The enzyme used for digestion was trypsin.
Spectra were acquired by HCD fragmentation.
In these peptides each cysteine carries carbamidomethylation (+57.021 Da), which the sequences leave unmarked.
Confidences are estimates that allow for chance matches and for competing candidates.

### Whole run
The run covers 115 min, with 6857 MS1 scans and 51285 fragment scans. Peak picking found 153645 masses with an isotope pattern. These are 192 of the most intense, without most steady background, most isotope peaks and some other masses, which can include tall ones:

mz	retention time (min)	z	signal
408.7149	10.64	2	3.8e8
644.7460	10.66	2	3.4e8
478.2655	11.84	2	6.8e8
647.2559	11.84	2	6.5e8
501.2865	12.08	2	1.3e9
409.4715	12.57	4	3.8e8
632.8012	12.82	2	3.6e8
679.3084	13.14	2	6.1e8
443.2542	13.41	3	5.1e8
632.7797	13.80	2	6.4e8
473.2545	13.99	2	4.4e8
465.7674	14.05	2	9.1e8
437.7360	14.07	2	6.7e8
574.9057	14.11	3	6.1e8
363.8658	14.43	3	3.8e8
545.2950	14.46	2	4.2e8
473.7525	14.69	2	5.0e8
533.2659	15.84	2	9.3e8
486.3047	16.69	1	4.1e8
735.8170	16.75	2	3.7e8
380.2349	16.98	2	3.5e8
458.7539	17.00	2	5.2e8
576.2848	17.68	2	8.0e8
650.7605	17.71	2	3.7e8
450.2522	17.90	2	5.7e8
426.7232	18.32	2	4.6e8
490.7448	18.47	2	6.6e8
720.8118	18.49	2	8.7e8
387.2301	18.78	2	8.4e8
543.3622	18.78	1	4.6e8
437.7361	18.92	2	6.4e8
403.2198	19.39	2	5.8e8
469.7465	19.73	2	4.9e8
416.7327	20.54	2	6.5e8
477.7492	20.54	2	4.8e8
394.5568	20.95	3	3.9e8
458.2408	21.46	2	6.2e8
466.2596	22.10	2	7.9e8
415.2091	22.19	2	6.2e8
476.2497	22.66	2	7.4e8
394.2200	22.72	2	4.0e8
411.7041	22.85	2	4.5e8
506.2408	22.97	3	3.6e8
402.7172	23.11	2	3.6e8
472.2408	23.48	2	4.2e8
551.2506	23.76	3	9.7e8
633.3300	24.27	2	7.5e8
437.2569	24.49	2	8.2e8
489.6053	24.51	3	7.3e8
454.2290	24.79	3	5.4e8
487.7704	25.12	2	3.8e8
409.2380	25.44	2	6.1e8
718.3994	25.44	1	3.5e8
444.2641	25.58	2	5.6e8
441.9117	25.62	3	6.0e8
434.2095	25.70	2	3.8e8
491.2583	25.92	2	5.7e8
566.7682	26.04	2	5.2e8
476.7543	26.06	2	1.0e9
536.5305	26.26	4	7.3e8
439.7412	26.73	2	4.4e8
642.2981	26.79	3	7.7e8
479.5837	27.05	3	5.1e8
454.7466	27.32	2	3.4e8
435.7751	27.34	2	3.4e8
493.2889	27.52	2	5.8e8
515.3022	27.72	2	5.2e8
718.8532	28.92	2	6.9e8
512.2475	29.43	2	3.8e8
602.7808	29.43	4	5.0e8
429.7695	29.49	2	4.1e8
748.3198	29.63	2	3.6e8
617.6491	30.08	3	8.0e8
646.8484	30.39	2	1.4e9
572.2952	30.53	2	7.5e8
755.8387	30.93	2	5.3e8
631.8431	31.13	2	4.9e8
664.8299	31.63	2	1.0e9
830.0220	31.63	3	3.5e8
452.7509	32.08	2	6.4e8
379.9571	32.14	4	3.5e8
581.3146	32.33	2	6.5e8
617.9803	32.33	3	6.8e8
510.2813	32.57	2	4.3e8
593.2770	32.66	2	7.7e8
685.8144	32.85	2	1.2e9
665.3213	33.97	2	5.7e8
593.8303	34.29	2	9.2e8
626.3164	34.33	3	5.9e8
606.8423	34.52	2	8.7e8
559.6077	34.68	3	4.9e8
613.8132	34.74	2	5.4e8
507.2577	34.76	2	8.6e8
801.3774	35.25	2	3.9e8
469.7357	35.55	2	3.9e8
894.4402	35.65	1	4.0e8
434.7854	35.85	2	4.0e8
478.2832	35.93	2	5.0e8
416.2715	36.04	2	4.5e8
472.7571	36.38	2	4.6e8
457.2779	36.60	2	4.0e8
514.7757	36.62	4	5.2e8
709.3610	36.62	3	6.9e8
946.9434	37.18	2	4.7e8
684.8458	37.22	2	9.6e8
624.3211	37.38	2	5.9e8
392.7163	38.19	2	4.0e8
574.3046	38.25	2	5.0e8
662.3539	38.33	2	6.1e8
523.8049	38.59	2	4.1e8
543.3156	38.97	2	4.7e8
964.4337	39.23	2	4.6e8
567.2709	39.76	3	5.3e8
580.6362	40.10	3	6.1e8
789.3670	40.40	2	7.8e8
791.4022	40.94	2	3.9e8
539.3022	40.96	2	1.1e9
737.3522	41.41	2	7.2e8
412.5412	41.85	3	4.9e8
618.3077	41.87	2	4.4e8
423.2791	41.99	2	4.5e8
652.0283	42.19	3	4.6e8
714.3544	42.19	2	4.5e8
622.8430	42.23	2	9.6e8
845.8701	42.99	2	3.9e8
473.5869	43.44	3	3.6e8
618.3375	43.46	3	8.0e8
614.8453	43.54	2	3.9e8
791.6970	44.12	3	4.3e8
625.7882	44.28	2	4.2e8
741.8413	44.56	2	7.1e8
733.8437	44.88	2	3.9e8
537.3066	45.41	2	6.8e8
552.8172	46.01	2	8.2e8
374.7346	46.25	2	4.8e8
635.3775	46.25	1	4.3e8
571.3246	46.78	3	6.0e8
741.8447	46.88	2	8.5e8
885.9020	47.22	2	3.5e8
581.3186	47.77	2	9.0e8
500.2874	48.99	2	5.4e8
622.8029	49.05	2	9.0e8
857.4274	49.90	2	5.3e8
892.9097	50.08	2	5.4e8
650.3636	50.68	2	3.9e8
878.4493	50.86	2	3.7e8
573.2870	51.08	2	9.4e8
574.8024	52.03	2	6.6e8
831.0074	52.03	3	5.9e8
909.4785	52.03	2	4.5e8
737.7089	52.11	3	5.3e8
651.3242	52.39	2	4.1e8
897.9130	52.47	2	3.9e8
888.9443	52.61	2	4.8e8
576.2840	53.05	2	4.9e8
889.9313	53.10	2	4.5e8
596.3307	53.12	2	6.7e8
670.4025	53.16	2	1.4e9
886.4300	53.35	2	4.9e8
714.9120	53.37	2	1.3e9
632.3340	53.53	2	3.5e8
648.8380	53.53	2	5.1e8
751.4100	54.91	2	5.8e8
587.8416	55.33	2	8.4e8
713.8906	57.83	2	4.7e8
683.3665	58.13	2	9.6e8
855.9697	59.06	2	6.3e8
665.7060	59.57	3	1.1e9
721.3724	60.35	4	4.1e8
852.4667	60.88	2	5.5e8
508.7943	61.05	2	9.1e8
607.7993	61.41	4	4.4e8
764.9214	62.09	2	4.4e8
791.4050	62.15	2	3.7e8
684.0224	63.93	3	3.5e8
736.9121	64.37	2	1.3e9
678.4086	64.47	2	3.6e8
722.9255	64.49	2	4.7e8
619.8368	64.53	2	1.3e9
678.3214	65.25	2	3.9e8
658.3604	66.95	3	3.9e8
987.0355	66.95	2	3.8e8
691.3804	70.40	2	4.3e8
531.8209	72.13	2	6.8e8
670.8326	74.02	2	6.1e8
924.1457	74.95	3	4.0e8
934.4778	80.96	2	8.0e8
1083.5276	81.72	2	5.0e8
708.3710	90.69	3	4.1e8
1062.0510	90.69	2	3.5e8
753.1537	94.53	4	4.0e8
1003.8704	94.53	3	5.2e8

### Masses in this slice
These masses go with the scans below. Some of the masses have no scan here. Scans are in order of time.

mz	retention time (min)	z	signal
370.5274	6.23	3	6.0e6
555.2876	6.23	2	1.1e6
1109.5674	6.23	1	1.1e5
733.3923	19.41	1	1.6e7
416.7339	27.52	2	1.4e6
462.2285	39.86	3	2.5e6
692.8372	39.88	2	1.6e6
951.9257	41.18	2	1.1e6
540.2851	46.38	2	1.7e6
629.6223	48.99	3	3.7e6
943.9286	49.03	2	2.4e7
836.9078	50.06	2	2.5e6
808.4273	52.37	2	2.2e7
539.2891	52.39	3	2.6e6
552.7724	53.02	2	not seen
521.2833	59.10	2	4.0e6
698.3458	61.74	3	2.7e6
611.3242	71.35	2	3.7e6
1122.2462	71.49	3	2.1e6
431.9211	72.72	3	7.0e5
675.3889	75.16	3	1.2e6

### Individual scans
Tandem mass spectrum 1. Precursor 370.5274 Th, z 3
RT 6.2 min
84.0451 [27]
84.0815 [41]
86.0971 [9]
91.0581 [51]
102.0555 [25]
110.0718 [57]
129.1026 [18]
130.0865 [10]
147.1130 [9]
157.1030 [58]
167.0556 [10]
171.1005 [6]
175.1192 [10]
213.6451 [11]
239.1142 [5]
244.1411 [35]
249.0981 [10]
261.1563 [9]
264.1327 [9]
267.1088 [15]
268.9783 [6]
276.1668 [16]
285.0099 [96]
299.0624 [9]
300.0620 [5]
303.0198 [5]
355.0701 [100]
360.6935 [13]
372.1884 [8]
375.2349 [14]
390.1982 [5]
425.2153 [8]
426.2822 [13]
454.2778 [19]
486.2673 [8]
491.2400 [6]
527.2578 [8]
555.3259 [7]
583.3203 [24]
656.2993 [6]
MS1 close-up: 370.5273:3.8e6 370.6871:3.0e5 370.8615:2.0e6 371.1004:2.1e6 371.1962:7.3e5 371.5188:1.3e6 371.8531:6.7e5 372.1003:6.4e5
What each peak is: 147.1130 is y1 | 261.1563 is y2 | 390.1982 is y3 | 527.2578 is y4 | 264.1327 is y4 2+ | 656.2993 is y5 | 244.1411 is b2 | 171.1005 is b3 2+ | 454.2778 is b4 | 583.3203 is b5 | 360.6935 is b6 2+ | 425.2153 is b7 2+ | 129.1026 is y1-H2O | 130.0865 is y1-NH3 | 372.1884 is y3-H2O | 426.2822 is a4 | 555.3259 is a5 | 84.0451 is immonium E-H2O | 84.0815 is immonium K-NH3 | 86.0971 is immonium L/I | 102.0555 is immonium E | 110.0718 is immonium H
Potential peptides: {"RSPIEHENK": "firm, 99%"}

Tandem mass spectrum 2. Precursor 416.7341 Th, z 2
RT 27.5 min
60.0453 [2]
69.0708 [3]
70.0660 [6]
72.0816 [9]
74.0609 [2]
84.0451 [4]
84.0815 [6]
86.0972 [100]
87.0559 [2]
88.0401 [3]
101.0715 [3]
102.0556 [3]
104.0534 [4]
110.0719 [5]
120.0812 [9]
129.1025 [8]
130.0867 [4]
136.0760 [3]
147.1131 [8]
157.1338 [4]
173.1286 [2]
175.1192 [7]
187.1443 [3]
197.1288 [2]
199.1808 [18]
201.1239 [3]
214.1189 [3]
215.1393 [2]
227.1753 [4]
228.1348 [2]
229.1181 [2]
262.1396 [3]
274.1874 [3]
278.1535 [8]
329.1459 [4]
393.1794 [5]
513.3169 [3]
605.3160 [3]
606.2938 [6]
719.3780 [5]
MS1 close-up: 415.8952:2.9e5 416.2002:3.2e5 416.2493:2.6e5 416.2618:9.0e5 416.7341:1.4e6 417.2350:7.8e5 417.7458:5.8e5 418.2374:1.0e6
What each peak is: 147.1131 is y1 | 278.1535 is y2 | 393.1794 is y3 | 606.2938 is y5 | 719.3780 is y6 | 227.1753 is b2 | 129.1025 is y1-H2O | 130.0867 is y1-NH3 | 199.1808 is a2 | 214.1189 is NV internal | 228.1348 is LN internal | 329.1459 is NVD internal | 72.0816 is immonium V | 84.0815 is immonium K-NH3 | 86.0972 is immonium L/I | 87.0559 is immonium N | 88.0401 is immonium D | 104.0534 is immonium M
Potential peptides: {"ILNVDMK": "firm, 99%"}

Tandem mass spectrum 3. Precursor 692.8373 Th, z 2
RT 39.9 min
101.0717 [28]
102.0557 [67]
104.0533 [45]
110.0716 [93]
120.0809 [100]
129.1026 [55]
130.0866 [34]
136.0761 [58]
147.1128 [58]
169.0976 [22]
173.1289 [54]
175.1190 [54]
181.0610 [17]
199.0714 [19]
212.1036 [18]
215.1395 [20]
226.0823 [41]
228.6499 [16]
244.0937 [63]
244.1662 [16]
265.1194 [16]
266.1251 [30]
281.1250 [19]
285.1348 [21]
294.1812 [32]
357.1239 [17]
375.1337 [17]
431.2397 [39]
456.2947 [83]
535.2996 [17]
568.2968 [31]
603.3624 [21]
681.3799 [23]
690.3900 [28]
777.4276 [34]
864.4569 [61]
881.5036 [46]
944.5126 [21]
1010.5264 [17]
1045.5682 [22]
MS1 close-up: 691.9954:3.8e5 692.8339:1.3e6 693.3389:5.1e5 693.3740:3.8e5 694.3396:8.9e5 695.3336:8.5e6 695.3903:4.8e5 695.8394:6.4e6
What each peak is: 147.1128 is y1 | 294.1812 is y2 | 431.2397 is y3 | 568.2968 is y4 | 681.3799 is y5 | 881.5036 is y7 | 1010.5264 is y8 | 244.0937 is b2 | 375.1337 is b3 | 129.1026 is y1-H2O | 130.0866 is y1-NH3 | 777.4276 is y6-NH3 | 864.4569 is y7-NH3 | 226.0823 is b2-H2O | 357.1239 is b3-H2O | 102.0557 is a1 | 285.1348 is HF internal | 104.0533 is immonium M | 110.0716 is immonium H | 120.0809 is immonium F
Potential peptides: {"ENMESLIHHFK": "firm, 99%"}

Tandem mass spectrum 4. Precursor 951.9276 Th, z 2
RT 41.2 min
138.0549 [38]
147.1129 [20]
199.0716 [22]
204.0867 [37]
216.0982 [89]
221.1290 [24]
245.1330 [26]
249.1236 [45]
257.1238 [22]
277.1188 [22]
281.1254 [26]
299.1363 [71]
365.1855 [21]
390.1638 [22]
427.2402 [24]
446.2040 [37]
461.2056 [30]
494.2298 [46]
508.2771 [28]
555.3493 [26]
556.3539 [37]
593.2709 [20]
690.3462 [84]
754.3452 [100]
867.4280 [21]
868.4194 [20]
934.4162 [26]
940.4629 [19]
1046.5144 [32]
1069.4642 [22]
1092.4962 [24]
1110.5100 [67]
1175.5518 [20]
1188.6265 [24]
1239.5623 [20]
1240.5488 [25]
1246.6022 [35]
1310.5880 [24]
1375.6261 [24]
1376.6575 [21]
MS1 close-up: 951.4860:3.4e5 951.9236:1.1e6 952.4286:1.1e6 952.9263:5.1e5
What each peak is: 147.1129 is y1 | 365.1855 is y3 | 494.2298 is y4 | 754.3452 is y6 | 867.4280 is y7 | 1110.5100 is y10 | 1239.5623 is y11 | 1310.5880 is y12 | 216.0982 is b2 | 277.1188 is y2-NH3 | 690.3462 is y6-CH4SO | 1046.5144 is y10-CH4SO | 1092.4962 is y10-H2O | 1175.5518 is y11-CH4SO | 1246.6022 is y12-CH4SO | 199.0716 is b2-NH3 | 299.1363 is b3-H2O | 446.2040 is b4-H2O | 221.1290 is TF-CO internal | 249.1236 is TF internal | 390.1638 is PYE internal | 461.2056 is PYEA internal
Potential peptides: {"NTTFEAEGGELPYEAM(ox)K": "firm, 99%"}

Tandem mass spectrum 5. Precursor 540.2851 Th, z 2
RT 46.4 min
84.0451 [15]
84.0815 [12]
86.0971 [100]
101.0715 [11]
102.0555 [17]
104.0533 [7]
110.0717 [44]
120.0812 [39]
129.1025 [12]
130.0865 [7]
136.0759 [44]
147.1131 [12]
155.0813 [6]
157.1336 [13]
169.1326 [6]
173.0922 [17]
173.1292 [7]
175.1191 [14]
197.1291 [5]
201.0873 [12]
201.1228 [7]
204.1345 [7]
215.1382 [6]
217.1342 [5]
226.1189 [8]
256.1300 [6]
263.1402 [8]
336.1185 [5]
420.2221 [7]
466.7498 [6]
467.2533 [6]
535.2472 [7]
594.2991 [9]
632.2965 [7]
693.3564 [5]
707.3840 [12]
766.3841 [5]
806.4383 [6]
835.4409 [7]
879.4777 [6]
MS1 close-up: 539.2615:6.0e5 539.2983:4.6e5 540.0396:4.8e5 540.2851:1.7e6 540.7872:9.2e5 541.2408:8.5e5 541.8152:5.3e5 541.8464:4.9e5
What each peak is: 175.1191 is y1 | 594.2991 is y5 | 707.3840 is y6 | 835.4409 is y7 | 466.7498 is y8 2+ | 217.1342 is a2 | 84.0451 is immonium Q-NH3 | 86.0971 is immonium L/I | 101.0715 is immonium Q | 120.0812 is immonium F | 467.2533 is y8 2+ iso1
Potential peptides: {"FPQLFTGNR": "good, 90%"}

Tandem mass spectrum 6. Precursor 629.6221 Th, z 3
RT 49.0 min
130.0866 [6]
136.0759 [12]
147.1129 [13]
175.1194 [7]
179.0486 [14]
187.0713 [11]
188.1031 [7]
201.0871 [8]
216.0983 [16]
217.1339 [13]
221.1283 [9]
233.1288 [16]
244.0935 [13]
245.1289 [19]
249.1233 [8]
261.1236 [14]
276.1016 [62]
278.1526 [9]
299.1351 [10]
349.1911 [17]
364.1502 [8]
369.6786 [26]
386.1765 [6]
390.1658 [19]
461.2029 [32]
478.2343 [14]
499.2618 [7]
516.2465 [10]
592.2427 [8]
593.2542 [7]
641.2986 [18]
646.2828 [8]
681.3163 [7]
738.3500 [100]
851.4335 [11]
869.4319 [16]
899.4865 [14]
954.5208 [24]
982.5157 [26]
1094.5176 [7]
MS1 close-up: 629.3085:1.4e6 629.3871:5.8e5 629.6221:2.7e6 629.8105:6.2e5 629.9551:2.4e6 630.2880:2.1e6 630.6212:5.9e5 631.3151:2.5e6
Compared with scan 4, the neutral mass is about 16.00 Da lighter. Recurring here: that scan's b2 and y1. Moved by the same mass: that scan's y3 to 349.1911, y4 to 478.2343, y6 to 738.3500, y7 to 851.4335, y10 to 1094.5176.
What each peak is: 147.1129 is y1 | 278.1526 is y2 | 349.1911 is y3 | 478.2343 is y4 | 641.2986 is y5 | 738.3500 is y6 | 369.6786 is y6 2+ | 851.4335 is y7 | 1094.5176 is y10 | 216.0983 is b2 | 593.2542 is b5 | 130.0866 is y1-NH3 | 261.1236 is y2-NH3 | 461.2029 is y4-NH3 | 299.1351 is b3-H2O | 646.2828 is b6-H2O | 188.1031 is a2 | 187.0713 is EG internal | 201.0871 is EA internal | 221.1283 is TF-CO internal | 244.0935 is EGG internal | 249.1233 is TF internal | 364.1502 is YEA internal | 390.1658 is PYE internal | 592.2427 is PYEAM internal | 136.0759 is immonium Y
Potential peptides: {"NTTFEAEGGELPYEAMK": "firm, 99%"}

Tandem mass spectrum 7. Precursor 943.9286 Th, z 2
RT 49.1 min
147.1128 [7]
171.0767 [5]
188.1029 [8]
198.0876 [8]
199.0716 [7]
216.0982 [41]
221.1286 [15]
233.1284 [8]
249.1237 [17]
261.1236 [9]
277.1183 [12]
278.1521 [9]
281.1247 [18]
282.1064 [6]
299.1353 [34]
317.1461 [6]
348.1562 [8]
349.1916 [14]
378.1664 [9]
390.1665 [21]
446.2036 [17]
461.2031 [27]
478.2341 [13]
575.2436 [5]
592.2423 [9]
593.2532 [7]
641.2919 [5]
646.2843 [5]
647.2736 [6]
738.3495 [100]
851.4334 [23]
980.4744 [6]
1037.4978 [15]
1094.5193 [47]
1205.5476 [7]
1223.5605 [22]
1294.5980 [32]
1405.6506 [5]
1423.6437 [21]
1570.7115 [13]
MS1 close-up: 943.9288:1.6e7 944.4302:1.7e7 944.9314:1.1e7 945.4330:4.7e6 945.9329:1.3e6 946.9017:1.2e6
Same neutral mass as scan 6, at another charge and at about the same time. Recurring here: scan 6's y1, y2, y3, y4, y5, y6, y7 and y10.
What each peak is: 147.1128 is y1 | 278.1521 is y2 | 349.1916 is y3 | 478.2341 is y4 | 641.2919 is y5 | 738.3495 is y6 | 851.4334 is y7 | 980.4744 is y8 | 1037.4978 is y9 | 1094.5193 is y10 | 1223.5605 is y11 | 1294.5980 is y12 | 1423.6437 is y13 | 1570.7115 is y14 | 216.0982 is b2 | 317.1461 is b3 | 593.2532 is b5 | 261.1236 is y2-NH3 | 461.2031 is y4-NH3 | 1205.5476 is y11-H2O | 198.0876 is b2-H2O | 199.0716 is b2-NH3 | 299.1353 is b3-H2O | 446.2036 is b4-H2O | 575.2436 is b5-H2O | 646.2843 is b6-H2O | 647.2736 is b6-NH3 | 188.1029 is a2 | 221.1286 is TF-CO internal | 249.1237 is TF internal | 277.1183 is FE internal | 348.1562 is FEA internal | 378.1664 is TFE internal | 390.1665 is PYE internal | 592.2423 is PYEAM internal
Potential peptides: {"NTTFEAEGGELPYEAMK": "firm, 99%"}

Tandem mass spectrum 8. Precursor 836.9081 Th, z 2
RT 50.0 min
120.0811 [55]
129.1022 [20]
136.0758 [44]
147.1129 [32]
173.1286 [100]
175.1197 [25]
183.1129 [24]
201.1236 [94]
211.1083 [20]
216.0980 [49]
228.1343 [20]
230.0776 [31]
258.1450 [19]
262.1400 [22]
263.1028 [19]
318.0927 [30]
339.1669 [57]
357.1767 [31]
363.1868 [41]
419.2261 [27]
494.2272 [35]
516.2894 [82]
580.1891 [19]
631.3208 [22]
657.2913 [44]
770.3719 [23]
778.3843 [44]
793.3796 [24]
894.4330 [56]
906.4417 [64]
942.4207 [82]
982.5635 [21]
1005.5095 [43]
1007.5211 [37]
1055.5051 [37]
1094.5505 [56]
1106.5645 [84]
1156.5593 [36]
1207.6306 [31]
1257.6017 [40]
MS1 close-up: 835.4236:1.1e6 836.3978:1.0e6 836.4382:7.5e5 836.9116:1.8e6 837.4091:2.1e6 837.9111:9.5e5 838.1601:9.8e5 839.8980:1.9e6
What each peak is: 147.1129 is y1 | 262.1400 is y2 | 363.1868 is y3 | 494.2272 is y4 | 657.2913 is y5 | 770.3719 is y6 | 942.4207 is y8 | 1055.5051 is y9 | 1156.5593 is y10 | 1257.6017 is y11 | 201.1236 is b2 | 129.1022 is y1-H2O | 183.1129 is b2-H2O | 173.1286 is a2 | 216.0980 is SQ internal | 136.0758 is immonium Y
Potential peptides: {"SLSQTTLGDIYMTDK": "firm, 99%"}

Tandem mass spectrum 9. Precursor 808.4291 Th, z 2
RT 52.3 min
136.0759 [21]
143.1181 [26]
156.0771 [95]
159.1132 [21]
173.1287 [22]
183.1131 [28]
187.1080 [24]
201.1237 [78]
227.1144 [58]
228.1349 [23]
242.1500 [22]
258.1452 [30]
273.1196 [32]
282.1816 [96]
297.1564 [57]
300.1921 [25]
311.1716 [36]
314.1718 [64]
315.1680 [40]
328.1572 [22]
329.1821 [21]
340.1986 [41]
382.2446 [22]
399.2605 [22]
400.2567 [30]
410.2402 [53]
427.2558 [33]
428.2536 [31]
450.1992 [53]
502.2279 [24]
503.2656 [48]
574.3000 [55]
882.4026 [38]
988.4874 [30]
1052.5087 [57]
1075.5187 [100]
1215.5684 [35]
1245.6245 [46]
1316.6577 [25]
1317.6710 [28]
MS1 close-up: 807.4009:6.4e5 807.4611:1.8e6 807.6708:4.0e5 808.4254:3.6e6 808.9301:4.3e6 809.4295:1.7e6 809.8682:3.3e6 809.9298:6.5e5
What each peak is: 156.0771 is y1 | 227.1144 is y2 | 340.1986 is y3 | 503.2656 is y4 | 574.3000 is y5 | 988.4874 is y9 | 1075.5187 is y10 | 1245.6245 is y12 | 1316.6577 is y13 | 201.1237 is b2 | 300.1921 is b3 | 428.2536 is b5 | 183.1131 is b2-H2O | 282.1816 is b3-H2O | 410.2402 is b5-H2O | 173.1287 is a2 | 400.2567 is a5 | 159.1132 is SV-CO internal | 187.1080 is SV internal | 228.1349 is VAG internal | 242.1500 is AGI internal | 258.1452 is SVA internal | 315.1680 is SVAG internal | 329.1821 is AGIS internal | 136.0759 is immonium Y | 1317.6710 is y13 iso1
Potential peptides: {"ISVAGISSNNVAYLAH": "firm, 99%"}

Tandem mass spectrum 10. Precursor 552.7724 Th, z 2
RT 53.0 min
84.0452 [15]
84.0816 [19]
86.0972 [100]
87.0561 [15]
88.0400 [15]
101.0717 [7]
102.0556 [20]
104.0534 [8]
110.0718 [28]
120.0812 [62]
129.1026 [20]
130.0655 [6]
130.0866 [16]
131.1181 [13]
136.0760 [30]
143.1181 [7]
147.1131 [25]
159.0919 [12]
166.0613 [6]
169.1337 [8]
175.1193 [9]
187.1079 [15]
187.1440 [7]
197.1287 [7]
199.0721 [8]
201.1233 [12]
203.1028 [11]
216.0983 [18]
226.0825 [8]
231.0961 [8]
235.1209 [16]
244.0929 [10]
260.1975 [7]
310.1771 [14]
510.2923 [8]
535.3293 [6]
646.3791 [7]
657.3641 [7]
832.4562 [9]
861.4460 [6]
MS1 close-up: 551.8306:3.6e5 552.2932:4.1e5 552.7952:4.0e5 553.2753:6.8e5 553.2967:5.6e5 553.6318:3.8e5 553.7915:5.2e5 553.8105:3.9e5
What each peak is: 147.1131 is y1 | 310.1771 is y2 | 510.2923 is y4 | 657.3641 is y5 | 861.4460 is y7 | 244.0929 is b2 | 129.1026 is y1-H2O | 130.0866 is y1-NH3 | 226.0825 is b2-H2O | 87.0561 is a1 | 216.0983 is a2 | 201.1233 is SL internal | 84.0452 is immonium E-H2O | 84.0816 is immonium K-NH3 | 86.0972 is immonium L/I | 102.0556 is immonium E | 120.0812 is immonium F | 136.0760 is immonium Y
Potential peptides: {"NEGFFSLYK": "firm, 99%"}

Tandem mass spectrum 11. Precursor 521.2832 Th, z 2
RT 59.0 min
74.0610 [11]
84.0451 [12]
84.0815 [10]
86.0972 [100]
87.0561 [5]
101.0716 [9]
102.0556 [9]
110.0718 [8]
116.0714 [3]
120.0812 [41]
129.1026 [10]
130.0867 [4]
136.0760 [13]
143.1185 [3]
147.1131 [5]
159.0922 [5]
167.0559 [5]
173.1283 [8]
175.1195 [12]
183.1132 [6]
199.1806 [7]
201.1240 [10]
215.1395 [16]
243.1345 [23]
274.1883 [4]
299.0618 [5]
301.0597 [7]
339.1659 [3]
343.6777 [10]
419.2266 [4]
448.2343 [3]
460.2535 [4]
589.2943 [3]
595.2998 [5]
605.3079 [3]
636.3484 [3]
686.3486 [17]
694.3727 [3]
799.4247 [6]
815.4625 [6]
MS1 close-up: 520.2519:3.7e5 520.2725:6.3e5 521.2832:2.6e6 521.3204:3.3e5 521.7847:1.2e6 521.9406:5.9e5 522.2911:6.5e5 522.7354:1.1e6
What each peak is: 175.1195 is y1 | 274.1883 is y2 | 460.2535 is y4 | 589.2943 is y5 | 686.3486 is y6 | 343.6777 is y6 2+ | 243.1345 is b2 | 215.1395 is a2 | 84.0451 is immonium E-H2O | 86.0972 is immonium L/I | 102.0556 is immonium E
Potential peptides: {"IELPEGEVR": "firm, 99%"}

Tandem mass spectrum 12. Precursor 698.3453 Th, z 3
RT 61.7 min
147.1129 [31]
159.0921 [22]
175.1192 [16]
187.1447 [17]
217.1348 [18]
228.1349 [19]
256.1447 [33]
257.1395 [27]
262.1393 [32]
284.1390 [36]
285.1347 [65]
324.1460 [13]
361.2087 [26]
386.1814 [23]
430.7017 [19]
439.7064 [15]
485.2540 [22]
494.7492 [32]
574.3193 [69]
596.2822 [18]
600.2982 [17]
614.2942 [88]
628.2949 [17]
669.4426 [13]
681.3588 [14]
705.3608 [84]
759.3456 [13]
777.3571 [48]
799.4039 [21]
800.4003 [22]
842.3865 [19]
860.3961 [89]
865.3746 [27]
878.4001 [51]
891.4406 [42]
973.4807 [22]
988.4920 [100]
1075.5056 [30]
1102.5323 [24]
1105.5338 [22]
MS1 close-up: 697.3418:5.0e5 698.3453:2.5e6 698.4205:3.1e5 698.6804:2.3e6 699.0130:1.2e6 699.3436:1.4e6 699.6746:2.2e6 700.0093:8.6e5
What each peak is: 147.1129 is y1 | 262.1393 is y2 | 361.2087 is y3 | 574.3193 is y6 | 705.3608 is y7 | 891.4406 is y8 | 988.4920 is y9 | 494.7492 is y9 2+ | 1102.5323 is y10 | 285.1347 is b2 | 386.1814 is b3 | 485.2540 is b4 | 614.2942 is b5 | 777.3571 is b6 | 878.4001 is b7 | 439.7064 is b7 2+ | 1105.5338 is b9 | 596.2822 is b5-H2O | 759.3456 is b6-H2O | 860.3961 is b7-H2O | 430.7017 is b7-H2O 2+ | 973.4807 is b8-H2O | 257.1395 is a2 | 228.1349 is IN internal | 256.1447 is PW-CO internal | 284.1390 is PW internal | 628.2949 is PWMGGV internal | 159.0921 is immonium W
Potential peptides: {"HFTVEYTINPWMGGVVDK": "firm, 99%"}

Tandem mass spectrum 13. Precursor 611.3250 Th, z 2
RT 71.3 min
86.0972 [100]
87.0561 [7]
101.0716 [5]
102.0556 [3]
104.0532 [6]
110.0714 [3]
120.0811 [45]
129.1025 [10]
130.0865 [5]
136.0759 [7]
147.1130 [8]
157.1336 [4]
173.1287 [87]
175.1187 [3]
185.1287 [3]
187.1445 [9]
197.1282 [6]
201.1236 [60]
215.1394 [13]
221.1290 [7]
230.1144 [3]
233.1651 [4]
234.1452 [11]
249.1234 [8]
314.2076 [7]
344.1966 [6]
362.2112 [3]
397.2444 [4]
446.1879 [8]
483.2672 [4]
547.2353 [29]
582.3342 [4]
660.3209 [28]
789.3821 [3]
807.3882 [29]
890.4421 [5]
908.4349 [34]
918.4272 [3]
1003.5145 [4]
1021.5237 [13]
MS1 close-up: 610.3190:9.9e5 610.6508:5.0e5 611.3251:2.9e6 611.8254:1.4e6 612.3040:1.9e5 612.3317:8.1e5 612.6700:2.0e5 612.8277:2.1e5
What each peak is: 147.1130 is y1 | 234.1452 is y2 | 446.1879 is y4 | 547.2353 is y5 | 660.3209 is y6 | 807.3882 is y7 | 908.4349 is y8 | 1021.5237 is y9 | 201.1236 is b2 | 314.2076 is b3 | 129.1025 is y1-H2O | 130.0865 is y1-NH3 | 789.3821 is y7-H2O | 1003.5145 is y9-H2O | 397.2444 is b4-H2O | 173.1287 is a2 | 187.1445 is LT-CO internal | 197.1282 is LT-H2O internal | 215.1394 is LT internal | 221.1290 is TF-CO internal | 249.1234 is TF internal | 86.0972 is immonium L/I | 120.0811 is immonium F
Potential peptides: {"SLLTFLTN(-nh3)DSK": "fair, 75%"}

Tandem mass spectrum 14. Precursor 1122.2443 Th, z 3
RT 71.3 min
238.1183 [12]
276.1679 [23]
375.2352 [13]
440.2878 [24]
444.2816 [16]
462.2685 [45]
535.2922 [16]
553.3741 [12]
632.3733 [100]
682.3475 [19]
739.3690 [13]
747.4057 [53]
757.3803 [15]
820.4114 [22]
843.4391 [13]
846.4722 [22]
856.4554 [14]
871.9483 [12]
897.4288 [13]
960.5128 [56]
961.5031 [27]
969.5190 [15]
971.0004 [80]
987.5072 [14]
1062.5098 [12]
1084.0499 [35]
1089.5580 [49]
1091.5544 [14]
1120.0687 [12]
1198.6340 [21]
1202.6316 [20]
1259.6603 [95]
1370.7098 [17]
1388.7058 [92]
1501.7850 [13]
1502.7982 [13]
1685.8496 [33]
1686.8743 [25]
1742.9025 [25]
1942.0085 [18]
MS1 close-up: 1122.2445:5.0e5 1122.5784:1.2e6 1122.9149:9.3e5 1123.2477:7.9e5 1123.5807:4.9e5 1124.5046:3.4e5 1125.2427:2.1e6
What each peak is: 276.1679 is y2 | 375.2352 is y3 | 462.2685 is y4 | 632.3733 is y6 | 747.4057 is y7 | 846.4722 is y8 | 960.5128 is y9 | 1089.5580 is y10 | 1202.6316 is y11 | 1259.6603 is y12 | 1388.7058 is y13 | 1501.7850 is y14 | 843.4391 is y16 2+ | 1742.9025 is y17 | 871.9483 is y17 2+ | 971.0004 is y19 2+ | 1084.0499 is y21 2+ | 440.2878 is b5 | 553.3741 is b6 | 969.5190 is b10 | 1198.6340 is b13 | 1370.7098 is y13-H2O | 1502.7982 is y14 iso1
Potential peptides: {"LVGGLISEEASAAPEPTGPSIEGLENVDGLSVTR": "firm, 99%"}

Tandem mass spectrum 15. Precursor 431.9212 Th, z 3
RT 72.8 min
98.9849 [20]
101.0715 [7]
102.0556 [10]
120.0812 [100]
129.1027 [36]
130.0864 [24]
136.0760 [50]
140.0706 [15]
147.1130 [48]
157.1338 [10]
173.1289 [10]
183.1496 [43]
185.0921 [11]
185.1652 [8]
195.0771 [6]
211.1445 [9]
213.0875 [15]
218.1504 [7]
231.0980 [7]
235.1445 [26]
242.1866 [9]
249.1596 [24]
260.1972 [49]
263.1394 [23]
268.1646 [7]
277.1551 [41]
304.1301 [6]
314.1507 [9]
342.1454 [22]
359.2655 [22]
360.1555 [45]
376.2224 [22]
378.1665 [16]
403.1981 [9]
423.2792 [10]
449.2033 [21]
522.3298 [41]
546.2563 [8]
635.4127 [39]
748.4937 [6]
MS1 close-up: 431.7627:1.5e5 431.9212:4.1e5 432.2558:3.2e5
What each peak is: 147.1130 is y1 | 260.1972 is y2 | 359.2655 is y3 | 522.3298 is y4 | 635.4127 is y5 | 748.4937 is y6 | 423.2792 is y7 2+ | 231.0980 is b2 | 378.1665 is b3 | 449.2033 is b4 | 546.2563 is b5 | 129.1027 is y1-H2O | 130.0864 is y1-NH3 | 242.1866 is y2-H2O | 213.0875 is b2-H2O | 360.1555 is b3-H2O | 102.0556 is a1 | 183.1496 is PI-CO internal | 211.1445 is PI internal | 235.1445 is YV-CO internal | 249.1596 is LY-CO internal | 263.1394 is YV internal | 277.1551 is LY internal | 376.2224 is LYV internal | 120.0812 is immonium F | 136.0760 is immonium Y
Potential peptides: {"ETFAPILYVLK": "firm, 99%"}

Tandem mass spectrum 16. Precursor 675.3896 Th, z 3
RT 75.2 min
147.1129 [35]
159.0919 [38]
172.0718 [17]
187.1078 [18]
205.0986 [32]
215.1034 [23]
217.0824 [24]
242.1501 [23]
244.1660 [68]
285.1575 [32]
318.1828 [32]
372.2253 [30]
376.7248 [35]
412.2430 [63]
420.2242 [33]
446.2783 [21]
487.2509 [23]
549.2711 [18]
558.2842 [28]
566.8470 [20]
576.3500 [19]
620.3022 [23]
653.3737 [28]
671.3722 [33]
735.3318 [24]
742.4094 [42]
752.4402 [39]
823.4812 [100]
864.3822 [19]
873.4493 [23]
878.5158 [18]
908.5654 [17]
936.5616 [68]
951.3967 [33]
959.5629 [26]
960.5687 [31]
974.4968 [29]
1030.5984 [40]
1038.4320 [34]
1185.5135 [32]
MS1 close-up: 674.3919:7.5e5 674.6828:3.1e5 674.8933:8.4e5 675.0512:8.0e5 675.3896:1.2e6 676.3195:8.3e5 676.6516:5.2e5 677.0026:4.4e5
What each peak is: 147.1129 is y1 | 244.1660 is y2 | 372.2253 is y4 | 487.2509 is y5 | 558.2842 is y6 | 671.3722 is y7 | 742.4094 is y8 | 873.4493 is y9 | 974.4968 is y10 | 653.3737 is b6 | 752.4402 is b7 | 376.7248 is b7 2+ | 823.4812 is b8 | 412.2430 is b8 2+ | 936.5616 is b9 | 318.1828 is b6-H2O 2+ | 566.8470 is b11-H2O 2+ | 908.5654 is a9 | 242.1501 is AVA internal
Potential peptides: {"QTRPVAVALLTMALADGAPK as its M+1 isotope": "firm, 99%"}

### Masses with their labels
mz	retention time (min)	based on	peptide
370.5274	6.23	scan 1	RSPIEHENK
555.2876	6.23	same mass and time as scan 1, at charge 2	RSPIEHENK
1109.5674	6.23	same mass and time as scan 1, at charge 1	RSPIEHENK
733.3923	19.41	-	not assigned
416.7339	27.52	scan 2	ILNVDMK
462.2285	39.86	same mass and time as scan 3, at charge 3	ENMESLIHHFK
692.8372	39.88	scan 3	ENMESLIHHFK
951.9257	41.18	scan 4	NTTFEAEGGELPYEAM(ox)K
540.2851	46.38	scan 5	FPQLFTGNR
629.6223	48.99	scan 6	NTTFEAEGGELPYEAMK
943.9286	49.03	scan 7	NTTFEAEGGELPYEAMK
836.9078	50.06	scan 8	SLSQTTLGDIYMTDK
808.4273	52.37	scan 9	ISVAGISSNNVAYLAH
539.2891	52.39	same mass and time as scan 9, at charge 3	ISVAGISSNNVAYLAH
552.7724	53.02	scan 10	NEGFFSLYK
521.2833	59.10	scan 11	IELPEGEVR
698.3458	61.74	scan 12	HFTVEYTINPWMGGVVDK
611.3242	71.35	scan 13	SLLTFLTN(-nh3)DSK (uncertain)
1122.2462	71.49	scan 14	LVGGLISEEASAAPEPTGPSIEGLENVDGLSVTR
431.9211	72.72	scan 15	ETFAPILYVLK
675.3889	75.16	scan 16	QTRPVAVALLTMALADGAPK as its M+1 isotope